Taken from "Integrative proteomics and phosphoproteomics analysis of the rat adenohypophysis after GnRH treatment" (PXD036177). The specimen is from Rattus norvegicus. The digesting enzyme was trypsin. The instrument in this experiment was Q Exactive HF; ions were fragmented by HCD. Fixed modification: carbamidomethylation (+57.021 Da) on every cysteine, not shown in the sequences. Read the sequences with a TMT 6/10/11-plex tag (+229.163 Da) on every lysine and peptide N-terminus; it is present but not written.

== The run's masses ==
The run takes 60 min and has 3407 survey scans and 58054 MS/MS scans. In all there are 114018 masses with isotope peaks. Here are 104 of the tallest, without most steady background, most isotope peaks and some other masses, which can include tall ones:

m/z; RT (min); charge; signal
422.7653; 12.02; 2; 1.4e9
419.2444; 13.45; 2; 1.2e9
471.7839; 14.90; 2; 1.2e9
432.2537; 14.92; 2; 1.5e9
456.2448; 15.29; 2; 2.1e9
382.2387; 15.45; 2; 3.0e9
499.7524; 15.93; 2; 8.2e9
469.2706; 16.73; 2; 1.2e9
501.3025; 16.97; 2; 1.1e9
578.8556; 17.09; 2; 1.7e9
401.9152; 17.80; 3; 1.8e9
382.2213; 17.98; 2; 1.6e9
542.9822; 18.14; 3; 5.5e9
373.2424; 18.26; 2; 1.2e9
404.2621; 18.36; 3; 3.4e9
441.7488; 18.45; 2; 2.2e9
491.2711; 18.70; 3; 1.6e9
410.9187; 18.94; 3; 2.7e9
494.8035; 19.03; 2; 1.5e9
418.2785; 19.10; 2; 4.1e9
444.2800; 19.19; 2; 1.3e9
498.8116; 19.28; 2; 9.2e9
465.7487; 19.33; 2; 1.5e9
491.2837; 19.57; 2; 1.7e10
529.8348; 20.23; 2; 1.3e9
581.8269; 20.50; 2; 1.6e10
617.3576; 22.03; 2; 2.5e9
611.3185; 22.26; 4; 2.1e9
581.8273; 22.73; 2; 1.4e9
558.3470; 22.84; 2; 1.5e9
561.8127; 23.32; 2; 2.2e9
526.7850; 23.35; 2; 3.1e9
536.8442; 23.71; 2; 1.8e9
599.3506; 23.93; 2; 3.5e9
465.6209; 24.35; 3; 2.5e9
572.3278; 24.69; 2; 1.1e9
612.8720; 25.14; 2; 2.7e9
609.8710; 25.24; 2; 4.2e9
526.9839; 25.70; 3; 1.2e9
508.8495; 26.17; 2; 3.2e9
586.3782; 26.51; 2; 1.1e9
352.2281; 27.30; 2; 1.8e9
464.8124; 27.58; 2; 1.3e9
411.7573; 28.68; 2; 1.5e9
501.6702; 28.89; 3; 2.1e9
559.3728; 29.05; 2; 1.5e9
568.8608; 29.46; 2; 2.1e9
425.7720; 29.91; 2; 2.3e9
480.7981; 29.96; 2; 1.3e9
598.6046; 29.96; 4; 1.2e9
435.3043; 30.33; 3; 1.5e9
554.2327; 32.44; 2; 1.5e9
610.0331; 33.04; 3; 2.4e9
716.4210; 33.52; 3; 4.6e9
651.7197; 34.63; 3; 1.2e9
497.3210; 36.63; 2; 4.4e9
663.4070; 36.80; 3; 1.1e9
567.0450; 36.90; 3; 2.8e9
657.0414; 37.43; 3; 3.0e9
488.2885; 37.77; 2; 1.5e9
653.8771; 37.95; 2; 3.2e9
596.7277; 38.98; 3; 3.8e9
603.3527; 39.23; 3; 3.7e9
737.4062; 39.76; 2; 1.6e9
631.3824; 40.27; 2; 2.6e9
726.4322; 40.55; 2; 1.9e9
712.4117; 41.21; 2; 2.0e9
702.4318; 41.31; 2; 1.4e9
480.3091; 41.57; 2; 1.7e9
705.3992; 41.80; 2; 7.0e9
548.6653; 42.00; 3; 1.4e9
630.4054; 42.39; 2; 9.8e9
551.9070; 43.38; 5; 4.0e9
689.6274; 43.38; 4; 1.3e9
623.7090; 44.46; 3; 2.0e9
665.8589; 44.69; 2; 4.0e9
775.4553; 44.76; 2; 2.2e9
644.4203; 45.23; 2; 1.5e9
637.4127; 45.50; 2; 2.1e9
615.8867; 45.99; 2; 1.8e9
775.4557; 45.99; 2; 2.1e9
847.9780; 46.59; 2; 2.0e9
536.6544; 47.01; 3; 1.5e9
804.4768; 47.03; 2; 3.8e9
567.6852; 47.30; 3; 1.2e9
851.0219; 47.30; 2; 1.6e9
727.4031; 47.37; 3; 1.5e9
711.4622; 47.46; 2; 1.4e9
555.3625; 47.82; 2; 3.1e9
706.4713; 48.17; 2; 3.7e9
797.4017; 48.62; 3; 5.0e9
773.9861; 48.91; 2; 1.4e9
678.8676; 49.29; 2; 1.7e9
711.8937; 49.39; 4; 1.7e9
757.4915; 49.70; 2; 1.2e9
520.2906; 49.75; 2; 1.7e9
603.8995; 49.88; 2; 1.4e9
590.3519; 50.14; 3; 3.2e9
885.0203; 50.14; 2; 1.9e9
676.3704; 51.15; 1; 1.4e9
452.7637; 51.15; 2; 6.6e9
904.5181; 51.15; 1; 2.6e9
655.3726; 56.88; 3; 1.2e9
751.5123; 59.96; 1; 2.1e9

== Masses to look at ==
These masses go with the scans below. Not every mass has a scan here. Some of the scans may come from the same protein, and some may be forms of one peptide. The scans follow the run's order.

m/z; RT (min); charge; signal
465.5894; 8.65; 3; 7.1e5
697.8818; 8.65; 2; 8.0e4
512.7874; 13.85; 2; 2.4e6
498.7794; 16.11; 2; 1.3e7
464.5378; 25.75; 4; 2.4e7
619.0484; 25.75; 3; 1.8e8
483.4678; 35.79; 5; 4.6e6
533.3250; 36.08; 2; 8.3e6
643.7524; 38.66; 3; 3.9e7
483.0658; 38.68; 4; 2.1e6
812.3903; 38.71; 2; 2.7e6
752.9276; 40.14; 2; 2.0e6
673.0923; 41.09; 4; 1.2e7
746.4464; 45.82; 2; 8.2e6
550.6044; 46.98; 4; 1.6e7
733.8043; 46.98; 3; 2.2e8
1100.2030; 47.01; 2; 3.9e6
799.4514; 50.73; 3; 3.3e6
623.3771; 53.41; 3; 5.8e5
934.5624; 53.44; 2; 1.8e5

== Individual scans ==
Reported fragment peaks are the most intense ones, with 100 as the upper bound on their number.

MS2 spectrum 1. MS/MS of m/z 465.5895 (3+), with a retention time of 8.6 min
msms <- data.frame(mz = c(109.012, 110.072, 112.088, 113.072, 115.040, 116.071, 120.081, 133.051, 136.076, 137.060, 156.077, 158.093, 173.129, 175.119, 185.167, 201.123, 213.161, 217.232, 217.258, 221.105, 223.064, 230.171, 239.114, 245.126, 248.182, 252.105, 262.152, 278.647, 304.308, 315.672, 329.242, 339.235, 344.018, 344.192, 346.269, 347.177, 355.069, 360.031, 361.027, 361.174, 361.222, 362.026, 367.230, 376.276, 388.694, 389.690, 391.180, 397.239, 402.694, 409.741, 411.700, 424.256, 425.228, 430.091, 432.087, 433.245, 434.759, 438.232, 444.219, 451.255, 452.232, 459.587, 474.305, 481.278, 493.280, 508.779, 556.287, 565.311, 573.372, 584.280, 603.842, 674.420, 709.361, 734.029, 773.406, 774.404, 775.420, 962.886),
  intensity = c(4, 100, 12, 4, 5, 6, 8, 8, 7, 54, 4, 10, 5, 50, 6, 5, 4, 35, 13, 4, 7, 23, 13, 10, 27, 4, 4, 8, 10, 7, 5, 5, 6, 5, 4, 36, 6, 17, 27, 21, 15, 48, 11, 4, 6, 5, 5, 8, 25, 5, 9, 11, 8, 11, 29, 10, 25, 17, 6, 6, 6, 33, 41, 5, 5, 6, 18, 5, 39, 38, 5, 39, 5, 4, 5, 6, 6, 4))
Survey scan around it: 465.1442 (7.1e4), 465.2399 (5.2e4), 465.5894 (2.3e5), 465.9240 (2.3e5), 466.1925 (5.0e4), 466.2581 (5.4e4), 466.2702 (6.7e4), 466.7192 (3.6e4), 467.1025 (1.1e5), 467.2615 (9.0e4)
Interpretation: HGCHTVIVSR
P(correct): 0.99
Identified fragments: [(110.072, "imm(H)"), (112.088, "imm(R-17)"), (158.093, "y1-17"), (173.129, "int TV-28"), (175.119, "y1"), (185.167, "int VI-28"), (201.123, "int TV"), (213.161, "int VI"), (221.105, "int HT-18"), (230.171, "intact tag"), (239.114, "int HT"), (245.126, "y2-17"), (262.152, "y2"), (339.235, "a1"), (344.192, "y3-17"), (361.174, "b4^2+"), (361.222, "y3"), (367.230, "b1"), (397.239, "y7-18^2+"), (402.694, "b5-18^2+"), (411.700, "b5^2+"), (424.256, "b2"), (452.232, "b6-18^2+"), (459.587, "parent-18^3+"), (474.305, "y4"), (556.287, "a3"), (573.372, "y5"), (584.280, "b3"), (674.420, "y6")]

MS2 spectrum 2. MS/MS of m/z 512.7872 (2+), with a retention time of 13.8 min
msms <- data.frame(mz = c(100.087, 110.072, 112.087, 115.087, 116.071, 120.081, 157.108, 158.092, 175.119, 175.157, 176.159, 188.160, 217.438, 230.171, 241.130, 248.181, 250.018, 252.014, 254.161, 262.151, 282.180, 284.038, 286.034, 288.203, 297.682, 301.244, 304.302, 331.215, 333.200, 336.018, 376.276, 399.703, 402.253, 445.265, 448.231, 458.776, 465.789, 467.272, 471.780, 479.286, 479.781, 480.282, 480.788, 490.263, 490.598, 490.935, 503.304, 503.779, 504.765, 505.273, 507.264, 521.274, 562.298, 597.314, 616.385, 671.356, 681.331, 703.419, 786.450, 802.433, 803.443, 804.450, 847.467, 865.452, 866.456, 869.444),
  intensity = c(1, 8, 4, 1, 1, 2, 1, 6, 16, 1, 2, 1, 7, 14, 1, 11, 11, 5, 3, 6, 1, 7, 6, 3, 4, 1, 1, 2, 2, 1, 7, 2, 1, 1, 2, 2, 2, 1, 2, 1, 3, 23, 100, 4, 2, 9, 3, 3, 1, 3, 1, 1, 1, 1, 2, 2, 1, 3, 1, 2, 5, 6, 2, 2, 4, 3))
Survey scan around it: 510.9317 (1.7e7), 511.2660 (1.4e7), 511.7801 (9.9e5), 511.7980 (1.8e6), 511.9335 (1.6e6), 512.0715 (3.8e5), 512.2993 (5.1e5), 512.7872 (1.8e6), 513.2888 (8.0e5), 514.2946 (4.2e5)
Interpretation: TATLSM[+15.9949]R
P(correct): 0.90
Identified fragments: [(112.087, "imm(R-17)"), (157.108, "y1-18"), (158.092, "y1-17"), (175.119, "y1"), (230.171, "intact tag"), (331.215, "b1"), (402.253, "b2"), (480.788, "parent-64^2+"), (503.304, "b3"), (503.779, "parent-18^2+"), (616.385, "b4"), (703.419, "b5"), (786.450, "b6-64")]

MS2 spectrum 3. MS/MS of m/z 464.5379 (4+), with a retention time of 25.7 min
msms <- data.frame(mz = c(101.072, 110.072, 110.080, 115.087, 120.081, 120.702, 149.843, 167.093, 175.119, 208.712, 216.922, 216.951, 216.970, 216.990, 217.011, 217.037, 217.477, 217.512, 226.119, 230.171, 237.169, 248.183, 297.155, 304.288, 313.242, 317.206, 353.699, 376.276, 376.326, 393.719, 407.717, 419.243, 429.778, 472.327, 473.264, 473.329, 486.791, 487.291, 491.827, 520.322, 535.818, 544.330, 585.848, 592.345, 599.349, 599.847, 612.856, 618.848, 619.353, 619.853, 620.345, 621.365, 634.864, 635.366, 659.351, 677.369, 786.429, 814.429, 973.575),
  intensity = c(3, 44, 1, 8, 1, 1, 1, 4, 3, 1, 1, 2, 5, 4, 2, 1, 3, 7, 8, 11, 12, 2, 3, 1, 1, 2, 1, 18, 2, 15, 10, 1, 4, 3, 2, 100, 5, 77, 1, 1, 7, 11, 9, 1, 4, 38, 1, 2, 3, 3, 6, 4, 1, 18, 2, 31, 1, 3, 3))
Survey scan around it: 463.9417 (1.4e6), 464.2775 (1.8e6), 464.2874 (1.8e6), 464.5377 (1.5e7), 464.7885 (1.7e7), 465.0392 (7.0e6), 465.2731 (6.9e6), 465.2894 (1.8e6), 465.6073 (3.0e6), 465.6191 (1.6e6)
Interpretation: KAEADPQAIPK
P(correct): 0.99
Identified fragments: [(101.072, "imm(Q)"), (226.119, "int PQ"), (230.171, "intact tag"), (237.169, "y2^2+"), (297.155, "int PQA"), (376.276, "y1"), (429.778, "b4^2+"), (473.329, "y2"), (487.291, "b5^2+"), (535.818, "b6^2+"), (599.847, "b7^2+"), (634.864, "y10^2+"), (635.366, "b8^2+"), (973.575, "b5")]

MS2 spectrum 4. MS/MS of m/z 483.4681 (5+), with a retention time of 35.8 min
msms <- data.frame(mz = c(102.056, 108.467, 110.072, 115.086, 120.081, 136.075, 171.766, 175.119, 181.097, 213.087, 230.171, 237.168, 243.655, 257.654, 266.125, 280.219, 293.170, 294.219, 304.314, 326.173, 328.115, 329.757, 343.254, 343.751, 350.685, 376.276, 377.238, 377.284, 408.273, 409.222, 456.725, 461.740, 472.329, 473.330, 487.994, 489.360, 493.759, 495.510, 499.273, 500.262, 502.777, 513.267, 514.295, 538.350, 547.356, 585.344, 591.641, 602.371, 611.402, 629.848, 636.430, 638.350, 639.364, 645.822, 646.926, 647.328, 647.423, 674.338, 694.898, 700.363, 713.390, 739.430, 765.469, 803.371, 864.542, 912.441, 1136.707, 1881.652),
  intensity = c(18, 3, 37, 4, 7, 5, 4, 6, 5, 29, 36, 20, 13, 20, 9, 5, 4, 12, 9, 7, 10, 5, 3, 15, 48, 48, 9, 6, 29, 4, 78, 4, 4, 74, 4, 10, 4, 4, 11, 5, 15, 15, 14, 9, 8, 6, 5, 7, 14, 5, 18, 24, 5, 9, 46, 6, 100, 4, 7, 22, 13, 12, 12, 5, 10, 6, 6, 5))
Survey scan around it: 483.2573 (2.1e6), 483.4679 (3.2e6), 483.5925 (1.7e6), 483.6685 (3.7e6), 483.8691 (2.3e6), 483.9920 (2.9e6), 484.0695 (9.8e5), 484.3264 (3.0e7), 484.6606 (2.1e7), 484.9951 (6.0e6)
Interpretation: FHADPDIIGTIHQHEPK
P(correct): 0.99
Identified fragments: [(102.056, "imm(E)"), (110.072, "imm(H)"), (120.081, "imm(F)"), (213.087, "int DP"), (230.171, "intact tag"), (237.168, "y2^2+"), (257.654, "b2^2+"), (266.125, "int HQ"), (293.170, "b3^2+"), (326.173, "int PDI"), (328.115, "int DPD"), (350.685, "b4^2+"), (376.276, "y1"), (377.238, "b1"), (409.222, "int GTIH"), (456.725, "b6^2+"), (473.330, "y2"), (502.777, "y6^2+"), (513.267, "b7^2+"), (514.295, "b2"), (585.344, "b3"), (602.371, "y3"), (629.848, "y9-17^2+"), (638.350, "y9^2+"), (694.898, "y10^2+"), (700.363, "b4"), (739.430, "y4"), (912.441, "b6")]

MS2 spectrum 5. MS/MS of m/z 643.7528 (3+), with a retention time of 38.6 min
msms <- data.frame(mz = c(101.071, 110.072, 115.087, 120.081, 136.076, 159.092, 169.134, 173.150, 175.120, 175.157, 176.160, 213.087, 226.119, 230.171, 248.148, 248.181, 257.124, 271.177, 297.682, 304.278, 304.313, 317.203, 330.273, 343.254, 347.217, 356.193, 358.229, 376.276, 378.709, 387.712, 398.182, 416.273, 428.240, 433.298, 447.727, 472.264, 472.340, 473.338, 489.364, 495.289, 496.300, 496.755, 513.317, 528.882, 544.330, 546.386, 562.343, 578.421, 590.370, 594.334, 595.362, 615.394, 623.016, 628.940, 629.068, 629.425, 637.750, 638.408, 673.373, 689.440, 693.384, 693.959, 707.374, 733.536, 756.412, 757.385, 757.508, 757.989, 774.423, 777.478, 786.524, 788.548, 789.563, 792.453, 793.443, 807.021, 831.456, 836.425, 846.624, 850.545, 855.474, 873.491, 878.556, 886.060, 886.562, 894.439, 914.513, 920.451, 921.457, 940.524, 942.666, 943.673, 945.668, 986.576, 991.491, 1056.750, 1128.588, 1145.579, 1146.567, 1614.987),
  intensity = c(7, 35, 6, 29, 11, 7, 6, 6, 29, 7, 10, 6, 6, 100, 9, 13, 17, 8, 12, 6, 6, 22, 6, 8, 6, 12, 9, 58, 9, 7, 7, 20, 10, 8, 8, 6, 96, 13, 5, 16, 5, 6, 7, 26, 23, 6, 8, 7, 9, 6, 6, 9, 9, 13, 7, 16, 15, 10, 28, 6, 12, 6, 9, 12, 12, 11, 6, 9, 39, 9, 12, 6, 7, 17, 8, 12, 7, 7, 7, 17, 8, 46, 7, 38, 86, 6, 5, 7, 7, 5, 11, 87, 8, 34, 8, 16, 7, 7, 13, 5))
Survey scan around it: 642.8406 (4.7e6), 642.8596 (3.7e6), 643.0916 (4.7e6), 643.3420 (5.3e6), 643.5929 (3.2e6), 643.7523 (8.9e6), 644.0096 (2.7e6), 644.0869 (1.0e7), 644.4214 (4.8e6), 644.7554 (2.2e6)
Interpretation: SVQETVLPIKK
P(correct): 0.99
Identified fragments: [(101.071, "imm(Q)"), (230.171, "intact tag"), (317.203, "b1"), (376.276, "y1"), (416.273, "b2"), (472.340, "y4^2+"), (528.882, "y5^2+"), (544.330, "b3"), (578.421, "y6^2+"), (628.940, "y7^2+"), (637.750, "parent-18^3+"), (673.373, "b4"), (733.536, "y2"), (756.412, "b5-18"), (774.423, "b5"), (807.021, "y10^2+"), (846.624, "y3"), (855.474, "b6-18"), (873.491, "b6"), (943.673, "y4"), (986.576, "b7"), (1056.750, "y5")]
Looks chimeric with: NYSVVFPHDEPLAGR, 3+, precursor 644.01. Ions: y1 175.120, y5 513.317, y7 757.385, b5 792.453, y9 991.491

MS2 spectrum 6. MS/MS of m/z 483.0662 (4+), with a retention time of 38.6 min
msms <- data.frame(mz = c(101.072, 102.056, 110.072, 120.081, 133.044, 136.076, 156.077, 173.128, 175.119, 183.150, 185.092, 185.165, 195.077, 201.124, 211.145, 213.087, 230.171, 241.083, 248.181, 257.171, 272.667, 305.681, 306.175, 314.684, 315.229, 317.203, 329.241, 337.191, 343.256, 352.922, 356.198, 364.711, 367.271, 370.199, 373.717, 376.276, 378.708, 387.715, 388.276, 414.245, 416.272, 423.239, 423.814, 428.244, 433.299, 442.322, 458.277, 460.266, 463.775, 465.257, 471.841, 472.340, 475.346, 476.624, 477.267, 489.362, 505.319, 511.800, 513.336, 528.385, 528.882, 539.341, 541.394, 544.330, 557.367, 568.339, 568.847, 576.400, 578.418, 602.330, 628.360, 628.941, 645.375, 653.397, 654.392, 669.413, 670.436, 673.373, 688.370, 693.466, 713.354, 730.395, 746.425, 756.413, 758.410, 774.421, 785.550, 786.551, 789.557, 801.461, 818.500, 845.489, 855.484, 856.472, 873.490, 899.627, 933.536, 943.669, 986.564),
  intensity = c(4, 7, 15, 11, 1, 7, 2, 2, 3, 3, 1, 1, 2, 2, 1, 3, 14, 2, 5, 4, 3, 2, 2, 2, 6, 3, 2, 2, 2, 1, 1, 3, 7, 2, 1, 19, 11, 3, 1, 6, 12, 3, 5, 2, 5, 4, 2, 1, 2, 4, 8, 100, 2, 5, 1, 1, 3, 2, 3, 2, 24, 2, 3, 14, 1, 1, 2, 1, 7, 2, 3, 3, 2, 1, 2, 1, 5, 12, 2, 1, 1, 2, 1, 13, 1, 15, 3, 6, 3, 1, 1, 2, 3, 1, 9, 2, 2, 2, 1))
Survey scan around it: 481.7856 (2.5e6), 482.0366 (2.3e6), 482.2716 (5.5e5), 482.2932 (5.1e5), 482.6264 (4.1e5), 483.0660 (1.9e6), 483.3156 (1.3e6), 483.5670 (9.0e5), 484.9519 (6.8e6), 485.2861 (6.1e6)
Same neutral mass as scan 5, in a different charge state and at about the same time. The peaks in common include scan 5's b5, b6, y1, y4, y4^2+, y5^2+, y6^2+ and y7^2+.
Interpretation: SVQETVLPIKK
P(correct): 0.99
Identified fragments: [(101.072, "imm(Q)"), (102.056, "imm(E)"), (173.128, "int TV-28"), (183.150, "int LP-28"), (201.124, "int TV"), (211.145, "int LP"), (230.171, "intact tag"), (315.229, "y4^3+"), (317.203, "b1"), (352.922, "y5^3+"), (367.271, "y2^2+"), (376.276, "y1"), (388.276, "a2"), (416.272, "b2"), (423.814, "y3^2+"), (472.340, "y4^2+"), (528.882, "y5^2+"), (544.330, "b3"), (578.418, "y6^2+"), (628.941, "y7^2+"), (645.375, "a4"), (673.373, "b4"), (693.466, "y8^2+"), (746.425, "a5"), (756.413, "b5-18"), (774.421, "b5"), (845.489, "a6"), (855.484, "b6-18"), (873.490, "b6"), (943.669, "y4")]

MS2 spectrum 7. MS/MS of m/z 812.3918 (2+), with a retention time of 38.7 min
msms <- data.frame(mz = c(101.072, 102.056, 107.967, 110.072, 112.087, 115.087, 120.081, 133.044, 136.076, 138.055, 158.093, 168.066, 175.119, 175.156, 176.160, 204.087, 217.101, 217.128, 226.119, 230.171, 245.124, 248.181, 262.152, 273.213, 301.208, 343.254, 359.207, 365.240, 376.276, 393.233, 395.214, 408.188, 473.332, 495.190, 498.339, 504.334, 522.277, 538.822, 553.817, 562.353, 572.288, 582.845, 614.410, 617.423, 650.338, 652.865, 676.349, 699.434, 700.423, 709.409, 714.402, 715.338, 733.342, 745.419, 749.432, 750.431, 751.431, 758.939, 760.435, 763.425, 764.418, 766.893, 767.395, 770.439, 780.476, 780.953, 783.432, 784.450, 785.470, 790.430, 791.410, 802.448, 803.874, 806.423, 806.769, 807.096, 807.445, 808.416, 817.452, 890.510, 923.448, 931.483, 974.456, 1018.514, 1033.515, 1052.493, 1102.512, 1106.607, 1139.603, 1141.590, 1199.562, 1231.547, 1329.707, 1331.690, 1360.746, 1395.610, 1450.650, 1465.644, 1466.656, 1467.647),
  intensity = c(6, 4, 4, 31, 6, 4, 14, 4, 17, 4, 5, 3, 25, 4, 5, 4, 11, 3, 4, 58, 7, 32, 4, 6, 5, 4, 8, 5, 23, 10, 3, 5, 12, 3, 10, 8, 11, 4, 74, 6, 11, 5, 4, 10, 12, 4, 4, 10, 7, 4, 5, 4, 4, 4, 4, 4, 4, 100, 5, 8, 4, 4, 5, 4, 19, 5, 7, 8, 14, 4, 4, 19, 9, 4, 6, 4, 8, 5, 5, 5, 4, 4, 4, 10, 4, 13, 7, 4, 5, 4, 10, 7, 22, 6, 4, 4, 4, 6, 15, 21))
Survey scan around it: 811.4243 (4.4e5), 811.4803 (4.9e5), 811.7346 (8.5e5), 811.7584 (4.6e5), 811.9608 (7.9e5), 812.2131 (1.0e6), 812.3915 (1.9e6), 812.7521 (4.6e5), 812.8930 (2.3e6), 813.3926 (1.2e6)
Interpretation: YEQICEFYSR
P(correct): 0.99
Identified fragments: [(101.072, "imm(Q)"), (102.056, "imm(E)"), (112.087, "imm(R-17)"), (120.081, "imm(F)"), (133.044, "imm(C(cam))"), (136.076, "imm(Y)"), (158.093, "y1-17"), (175.119, "y1"), (230.171, "intact tag"), (245.124, "y2-17"), (262.152, "y2"), (365.240, "a1"), (393.233, "b1"), (408.188, "y3-17"), (522.277, "b2"), (572.288, "y4"), (650.338, "b3"), (745.419, "b4-18"), (763.425, "b4"), (803.874, "parent-17^2+"), (923.448, "b5"), (974.456, "y7"), (1052.493, "b6"), (1102.512, "y8"), (1199.562, "b7"), (1231.547, "y9")]
Looks chimeric with: QKEFDPTITDGSLSVPSR, 3+, precursor 812.45. Ions: y3 359.207, y8 802.448, y10 1018.514, y13 1329.707

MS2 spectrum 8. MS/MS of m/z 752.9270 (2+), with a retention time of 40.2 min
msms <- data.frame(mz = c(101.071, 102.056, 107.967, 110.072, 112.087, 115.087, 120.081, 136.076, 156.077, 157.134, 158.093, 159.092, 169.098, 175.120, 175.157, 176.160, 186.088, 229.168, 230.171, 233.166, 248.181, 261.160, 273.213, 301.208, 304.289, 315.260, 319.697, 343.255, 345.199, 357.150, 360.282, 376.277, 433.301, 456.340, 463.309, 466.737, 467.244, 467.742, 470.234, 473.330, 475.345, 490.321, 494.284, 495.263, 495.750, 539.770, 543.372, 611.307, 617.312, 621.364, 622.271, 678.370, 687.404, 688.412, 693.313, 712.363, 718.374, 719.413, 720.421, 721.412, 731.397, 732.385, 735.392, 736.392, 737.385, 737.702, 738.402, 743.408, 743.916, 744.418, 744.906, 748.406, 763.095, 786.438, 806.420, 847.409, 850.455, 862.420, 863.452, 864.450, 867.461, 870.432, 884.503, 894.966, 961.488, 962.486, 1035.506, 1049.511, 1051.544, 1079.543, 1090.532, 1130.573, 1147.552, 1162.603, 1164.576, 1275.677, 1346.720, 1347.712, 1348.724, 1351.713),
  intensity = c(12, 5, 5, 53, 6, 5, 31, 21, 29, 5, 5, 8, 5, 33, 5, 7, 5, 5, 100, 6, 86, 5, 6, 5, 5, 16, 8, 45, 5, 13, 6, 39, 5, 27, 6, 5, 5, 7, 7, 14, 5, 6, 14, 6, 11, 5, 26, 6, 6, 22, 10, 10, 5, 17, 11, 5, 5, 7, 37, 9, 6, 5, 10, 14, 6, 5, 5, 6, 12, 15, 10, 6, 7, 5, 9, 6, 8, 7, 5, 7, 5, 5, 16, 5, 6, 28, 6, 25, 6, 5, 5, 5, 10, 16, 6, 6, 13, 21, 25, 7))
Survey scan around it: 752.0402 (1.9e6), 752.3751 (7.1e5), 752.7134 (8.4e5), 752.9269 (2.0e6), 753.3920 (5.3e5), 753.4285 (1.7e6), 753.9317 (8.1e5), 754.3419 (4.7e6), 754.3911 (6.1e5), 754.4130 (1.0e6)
Interpretation: LLSPEDMNK
P(correct): 0.99
Identified fragments: [(102.056, "imm(E)"), (230.171, "intact tag"), (315.260, "a1"), (343.255, "b1"), (376.277, "y1"), (456.340, "b2"), (490.321, "y2"), (543.372, "b3"), (621.364, "y3"), (718.374, "y4-18"), (736.392, "y4"), (743.916, "parent-18^2+"), (744.418, "parent-17^2+"), (884.503, "b6"), (962.486, "y6"), (1049.511, "y7"), (1162.603, "y8")]

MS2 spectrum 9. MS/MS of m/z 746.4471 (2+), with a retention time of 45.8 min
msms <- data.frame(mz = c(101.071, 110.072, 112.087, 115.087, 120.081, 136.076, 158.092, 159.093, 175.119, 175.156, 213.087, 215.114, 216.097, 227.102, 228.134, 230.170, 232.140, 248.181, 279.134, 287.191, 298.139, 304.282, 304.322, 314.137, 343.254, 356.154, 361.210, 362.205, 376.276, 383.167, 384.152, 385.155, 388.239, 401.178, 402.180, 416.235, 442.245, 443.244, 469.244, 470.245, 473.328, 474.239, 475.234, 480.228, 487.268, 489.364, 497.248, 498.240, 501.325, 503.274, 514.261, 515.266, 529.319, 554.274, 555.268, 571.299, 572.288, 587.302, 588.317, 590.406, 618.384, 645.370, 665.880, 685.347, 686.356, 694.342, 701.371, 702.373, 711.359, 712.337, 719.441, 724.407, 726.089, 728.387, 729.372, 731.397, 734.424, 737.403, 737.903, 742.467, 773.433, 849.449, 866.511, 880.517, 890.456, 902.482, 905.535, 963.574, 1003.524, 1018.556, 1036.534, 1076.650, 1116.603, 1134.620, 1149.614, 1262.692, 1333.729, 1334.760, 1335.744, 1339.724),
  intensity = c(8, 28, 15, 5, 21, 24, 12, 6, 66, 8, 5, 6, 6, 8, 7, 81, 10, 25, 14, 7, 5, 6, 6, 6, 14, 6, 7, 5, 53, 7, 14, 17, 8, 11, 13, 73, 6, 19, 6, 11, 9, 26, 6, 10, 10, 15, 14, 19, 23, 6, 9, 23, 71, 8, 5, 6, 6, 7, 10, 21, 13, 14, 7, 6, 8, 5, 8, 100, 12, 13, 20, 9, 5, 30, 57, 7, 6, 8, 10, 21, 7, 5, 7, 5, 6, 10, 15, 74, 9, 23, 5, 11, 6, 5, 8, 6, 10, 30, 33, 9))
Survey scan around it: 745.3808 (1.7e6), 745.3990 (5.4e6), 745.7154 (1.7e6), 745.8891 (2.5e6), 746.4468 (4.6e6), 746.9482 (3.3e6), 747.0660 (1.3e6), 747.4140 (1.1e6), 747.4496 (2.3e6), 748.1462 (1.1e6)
Interpretation: GEIPFETLK
P(correct): 0.99
Identified fragments: [(120.081, "imm(F)"), (230.170, "intact tag"), (287.191, "b1"), (376.276, "y1"), (388.239, "a2"), (416.235, "b2"), (489.364, "y2"), (501.325, "a3"), (529.319, "b3"), (590.406, "y3"), (719.441, "y4"), (773.433, "b5"), (866.511, "y5"), (902.482, "b6"), (963.574, "y6"), (1003.524, "b7"), (1076.650, "y7"), (1116.603, "b8")]

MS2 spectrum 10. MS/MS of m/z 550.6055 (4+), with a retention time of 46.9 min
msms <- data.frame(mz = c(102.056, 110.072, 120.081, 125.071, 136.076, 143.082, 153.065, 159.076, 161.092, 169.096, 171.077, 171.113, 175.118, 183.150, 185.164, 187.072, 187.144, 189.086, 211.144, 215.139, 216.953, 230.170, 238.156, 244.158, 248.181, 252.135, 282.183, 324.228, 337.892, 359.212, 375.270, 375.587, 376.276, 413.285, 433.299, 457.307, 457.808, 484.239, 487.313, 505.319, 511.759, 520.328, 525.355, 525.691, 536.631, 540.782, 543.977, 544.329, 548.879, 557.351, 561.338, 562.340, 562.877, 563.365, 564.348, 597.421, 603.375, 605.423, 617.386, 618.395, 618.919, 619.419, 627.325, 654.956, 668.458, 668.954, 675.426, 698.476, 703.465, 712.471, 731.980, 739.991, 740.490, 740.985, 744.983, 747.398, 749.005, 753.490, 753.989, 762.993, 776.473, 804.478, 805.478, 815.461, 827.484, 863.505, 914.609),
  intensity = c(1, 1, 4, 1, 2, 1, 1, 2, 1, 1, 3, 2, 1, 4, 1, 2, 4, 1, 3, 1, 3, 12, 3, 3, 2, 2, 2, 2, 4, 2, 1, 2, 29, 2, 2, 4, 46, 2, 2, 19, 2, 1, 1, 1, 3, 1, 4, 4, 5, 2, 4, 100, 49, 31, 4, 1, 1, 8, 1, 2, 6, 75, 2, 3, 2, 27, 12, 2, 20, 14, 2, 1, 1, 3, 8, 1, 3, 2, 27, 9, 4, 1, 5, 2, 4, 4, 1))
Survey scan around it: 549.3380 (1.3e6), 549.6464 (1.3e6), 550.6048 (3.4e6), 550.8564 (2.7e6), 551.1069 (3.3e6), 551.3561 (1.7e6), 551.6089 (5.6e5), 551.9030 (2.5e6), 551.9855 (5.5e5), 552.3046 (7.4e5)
Interpretation: EVVKPLLVSTLGEK
P(correct): 0.99
Identified fragments: [(102.056, "imm(E)"), (159.076, "int GE-28"), (161.092, "int ST-28"), (171.077, "int ST-18"), (171.113, "int LG"), (183.150, "int PL-28"), (187.072, "int GE"), (187.144, "int TL-28"), (189.086, "int ST"), (211.144, "int PL"), (215.139, "int TL"), (230.170, "intact tag"), (244.158, "y2-18^2+"), (324.228, "int PLL"), (359.212, "b1"), (376.276, "y1"), (457.808, "b4^2+"), (487.313, "y2-18"), (505.319, "y2"), (544.329, "y3-18"), (557.351, "b3"), (562.340, "y3"), (562.877, "b6^2+"), (619.419, "b7^2+"), (668.954, "b8^2+"), (675.426, "y4"), (703.465, "b9-18^2+"), (712.471, "b9^2+"), (753.989, "b10-18^2+"), (762.993, "b10^2+"), (776.473, "y5"), (863.505, "y6"), (914.609, "b4")]

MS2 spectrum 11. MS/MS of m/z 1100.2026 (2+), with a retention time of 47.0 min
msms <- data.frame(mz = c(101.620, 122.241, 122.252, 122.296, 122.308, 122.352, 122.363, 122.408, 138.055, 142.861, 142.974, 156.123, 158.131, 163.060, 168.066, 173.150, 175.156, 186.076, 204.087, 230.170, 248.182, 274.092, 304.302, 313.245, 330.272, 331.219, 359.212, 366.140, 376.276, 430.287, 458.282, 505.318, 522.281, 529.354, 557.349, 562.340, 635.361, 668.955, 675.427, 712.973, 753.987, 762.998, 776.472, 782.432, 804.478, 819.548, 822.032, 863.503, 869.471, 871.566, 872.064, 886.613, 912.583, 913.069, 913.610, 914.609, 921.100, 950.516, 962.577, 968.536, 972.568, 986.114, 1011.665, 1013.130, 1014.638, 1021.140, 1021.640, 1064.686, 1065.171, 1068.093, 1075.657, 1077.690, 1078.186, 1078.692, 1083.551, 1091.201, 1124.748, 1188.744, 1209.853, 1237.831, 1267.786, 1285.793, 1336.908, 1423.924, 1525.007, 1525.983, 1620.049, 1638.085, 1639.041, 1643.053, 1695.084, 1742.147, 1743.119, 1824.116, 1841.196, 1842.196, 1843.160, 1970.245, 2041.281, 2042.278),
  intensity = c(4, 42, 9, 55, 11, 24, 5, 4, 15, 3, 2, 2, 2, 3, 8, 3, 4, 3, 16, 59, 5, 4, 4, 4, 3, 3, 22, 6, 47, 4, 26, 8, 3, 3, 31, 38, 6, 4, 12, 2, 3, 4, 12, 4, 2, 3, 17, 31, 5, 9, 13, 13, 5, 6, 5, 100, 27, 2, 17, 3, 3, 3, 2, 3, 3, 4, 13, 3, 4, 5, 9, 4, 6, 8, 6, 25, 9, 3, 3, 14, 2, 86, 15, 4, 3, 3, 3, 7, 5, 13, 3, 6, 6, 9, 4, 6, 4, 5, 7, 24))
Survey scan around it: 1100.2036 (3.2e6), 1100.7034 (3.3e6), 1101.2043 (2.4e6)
Same neutral mass as scan 10, in a different charge state and at about the same time. Recurring here: scan 10's b8^2+, b10^2+, y1, y2, y3, y4, y5 and y6.
Interpretation: EVVKPLLVSTLGEK
P(correct): 0.99
Identified fragments: [(230.170, "intact tag"), (331.219, "a1"), (359.212, "b1"), (376.276, "y1"), (430.287, "a2"), (458.282, "b2"), (505.318, "y2"), (529.354, "a3"), (557.349, "b3"), (562.340, "y3"), (668.955, "b8^2+"), (675.427, "y4"), (753.987, "b10-18^2+"), (762.998, "b10^2+"), (776.472, "y5"), (819.548, "b11^2+"), (822.032, "y11^2+"), (863.503, "y6"), (871.566, "y12^2+"), (872.064, "y12^2+ M+1"), (886.613, "a4"), (914.609, "b4"), (921.100, "y13^2+"), (962.577, "y7"), (1011.665, "b5"), (1075.657, "y8"), (1091.201, "parent-18^2+"), (1124.748, "b6"), (1188.744, "y9"), (1237.831, "b7"), (1267.786, "y10-18"), (1285.793, "y10"), (1336.908, "b8"), (1423.924, "b9"), (1620.049, "b11-18"), (1638.085, "b11"), (1643.053, "y11"), (1695.084, "b12"), (1742.147, "y12"), (1824.116, "b13"), (1841.196, "y13"), (1842.196, "y13 M+1")]

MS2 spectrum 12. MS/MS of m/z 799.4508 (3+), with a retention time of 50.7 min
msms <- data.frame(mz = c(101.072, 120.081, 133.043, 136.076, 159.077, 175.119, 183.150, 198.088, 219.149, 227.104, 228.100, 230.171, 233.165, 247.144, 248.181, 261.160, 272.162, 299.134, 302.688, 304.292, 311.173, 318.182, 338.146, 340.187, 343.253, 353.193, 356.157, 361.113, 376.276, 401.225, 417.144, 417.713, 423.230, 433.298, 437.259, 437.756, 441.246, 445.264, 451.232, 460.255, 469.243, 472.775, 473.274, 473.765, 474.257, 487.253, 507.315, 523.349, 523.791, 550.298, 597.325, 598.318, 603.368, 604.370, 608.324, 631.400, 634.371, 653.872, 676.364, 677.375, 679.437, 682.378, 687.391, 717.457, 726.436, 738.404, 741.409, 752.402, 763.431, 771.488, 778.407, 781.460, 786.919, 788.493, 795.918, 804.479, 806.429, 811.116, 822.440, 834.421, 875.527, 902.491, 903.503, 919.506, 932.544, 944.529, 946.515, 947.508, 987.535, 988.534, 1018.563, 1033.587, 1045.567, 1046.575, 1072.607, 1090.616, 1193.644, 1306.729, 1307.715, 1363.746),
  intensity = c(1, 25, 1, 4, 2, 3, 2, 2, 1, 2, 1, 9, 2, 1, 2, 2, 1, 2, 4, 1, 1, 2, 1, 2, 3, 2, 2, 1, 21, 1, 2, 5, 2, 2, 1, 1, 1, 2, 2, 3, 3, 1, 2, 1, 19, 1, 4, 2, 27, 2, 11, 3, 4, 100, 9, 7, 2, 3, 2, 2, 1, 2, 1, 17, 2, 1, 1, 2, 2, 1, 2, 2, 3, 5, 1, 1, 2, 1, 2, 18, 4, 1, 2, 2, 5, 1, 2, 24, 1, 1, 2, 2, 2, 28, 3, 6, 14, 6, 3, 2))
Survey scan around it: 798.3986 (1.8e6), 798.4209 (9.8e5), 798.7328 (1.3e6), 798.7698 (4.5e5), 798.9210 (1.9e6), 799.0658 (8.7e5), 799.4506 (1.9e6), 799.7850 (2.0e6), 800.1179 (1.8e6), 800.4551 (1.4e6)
Interpretation: SQYPEIVFLGTGSAIPMK
P(correct): 0.99
Identified fragments: [(101.072, "imm(Q)"), (120.081, "imm(F)"), (136.076, "imm(Y)"), (159.077, "int GT"), (219.149, "int VF-28"), (227.104, "int PE"), (230.171, "intact tag"), (233.165, "int FL-28"), (247.144, "int VF"), (261.160, "int FL"), (272.162, "int LGT"), (302.688, "y3^2+"), (318.182, "int FLG"), (340.187, "int PEI"), (376.276, "y1"), (445.264, "b2"), (507.315, "y2"), (604.370, "y3"), (608.324, "b3"), (717.457, "y4"), (788.493, "y5"), (806.429, "a5"), (834.421, "b5"), (875.527, "y6"), (919.506, "a6"), (932.544, "y7"), (947.508, "b6"), (1033.587, "y8"), (1046.575, "b7"), (1072.607, "y9-18"), (1090.616, "y9"), (1193.644, "b8"), (1306.729, "b9"), (1363.746, "b10")]

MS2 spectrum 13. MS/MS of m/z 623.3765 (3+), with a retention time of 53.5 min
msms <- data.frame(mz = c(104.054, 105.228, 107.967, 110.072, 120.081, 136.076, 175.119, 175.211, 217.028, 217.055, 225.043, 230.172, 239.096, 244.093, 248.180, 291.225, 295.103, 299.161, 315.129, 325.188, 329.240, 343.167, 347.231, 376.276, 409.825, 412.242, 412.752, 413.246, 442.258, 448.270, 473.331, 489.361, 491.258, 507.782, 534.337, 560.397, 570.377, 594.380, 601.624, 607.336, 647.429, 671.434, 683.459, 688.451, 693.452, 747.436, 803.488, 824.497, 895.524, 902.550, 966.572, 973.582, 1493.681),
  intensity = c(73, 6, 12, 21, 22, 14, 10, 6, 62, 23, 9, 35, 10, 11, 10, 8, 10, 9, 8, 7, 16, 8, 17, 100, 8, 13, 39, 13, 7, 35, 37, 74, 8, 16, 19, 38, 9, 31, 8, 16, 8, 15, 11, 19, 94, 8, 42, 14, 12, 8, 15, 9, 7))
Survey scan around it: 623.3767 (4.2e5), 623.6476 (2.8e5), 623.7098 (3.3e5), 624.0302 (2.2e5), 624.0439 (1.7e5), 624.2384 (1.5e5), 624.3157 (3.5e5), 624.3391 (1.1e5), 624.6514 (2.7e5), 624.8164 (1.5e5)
Interpretation: VPPAVMAAVDQALK
P(correct): 0.99
Identified fragments: [(104.054, "imm(M)"), (230.172, "intact tag"), (244.093, "int DQ"), (315.129, "int DQA"), (329.240, "b1"), (376.276, "y1"), (489.361, "y2"), (560.397, "y3"), (594.380, "b4"), (671.434, "y4-17"), (688.451, "y4"), (693.452, "b5"), (803.488, "y5"), (824.497, "b6"), (895.524, "b7"), (902.550, "y6"), (966.572, "b8"), (973.582, "y7")]

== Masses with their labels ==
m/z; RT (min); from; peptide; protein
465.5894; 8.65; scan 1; HGCHTVIVSR; Decr2
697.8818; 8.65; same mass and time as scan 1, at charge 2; HGCHTVIVSR; Decr2
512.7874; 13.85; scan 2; TATLSM[+15.9949]R; Decr2
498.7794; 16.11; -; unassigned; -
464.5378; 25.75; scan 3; KAEADPQAIPK; Mecp2
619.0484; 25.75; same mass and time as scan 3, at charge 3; KAEADPQAIPK; Mecp2
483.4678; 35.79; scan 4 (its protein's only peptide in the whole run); FHADPDIIGTIHQHEPK; Scap (rests on one peptide)
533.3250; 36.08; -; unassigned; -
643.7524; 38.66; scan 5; SVQETVLPIKK; Mecp2
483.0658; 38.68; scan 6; SVQETVLPIKK; Mecp2
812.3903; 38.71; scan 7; YEQICEFYSR; Zfp618
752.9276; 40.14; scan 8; LLSPEDMNK; Zfp618
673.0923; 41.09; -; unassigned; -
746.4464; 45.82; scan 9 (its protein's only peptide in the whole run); GEIPFETLK; Rnasel (rests on one peptide)
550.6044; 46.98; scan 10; EVVKPLLVSTLGEK; Mecp2
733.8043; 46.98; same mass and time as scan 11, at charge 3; EVVKPLLVSTLGEK; Mecp2
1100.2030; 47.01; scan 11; EVVKPLLVSTLGEK; Mecp2
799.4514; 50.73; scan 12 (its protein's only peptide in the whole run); SQYPEIVFLGTGSAIPMK; Elac2 (rests on one peptide)
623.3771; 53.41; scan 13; VPPAVMAAVDQALK; Decr2
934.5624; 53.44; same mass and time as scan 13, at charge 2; VPPAVMAAVDQALK; Decr2

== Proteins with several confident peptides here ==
- Scans 1, 2 and 13: 3 peptides of Peroxisomal 2,4-dienoyl-CoA reductase [(3E)-enoyl-CoA-producing] (Decr2, Q9Z2M4). These scans cover residues 51-60, 89-102 and 164-170 of its 292 residues.
- Scans 3, 5, 6, 10 and 11: 3 peptides of Methyl-CpG-binding protein 2 (Mecp2, Q00566). These scans cover residues 256-266, 295-305 and 318-331 of its 492 residues.
- Scans 7 and 8: 2 peptides of Zinc finger protein 618 (Zfp618, A0ABK0LRP2). These scans cover residues 722-731 and 951-959 of its 968 residues.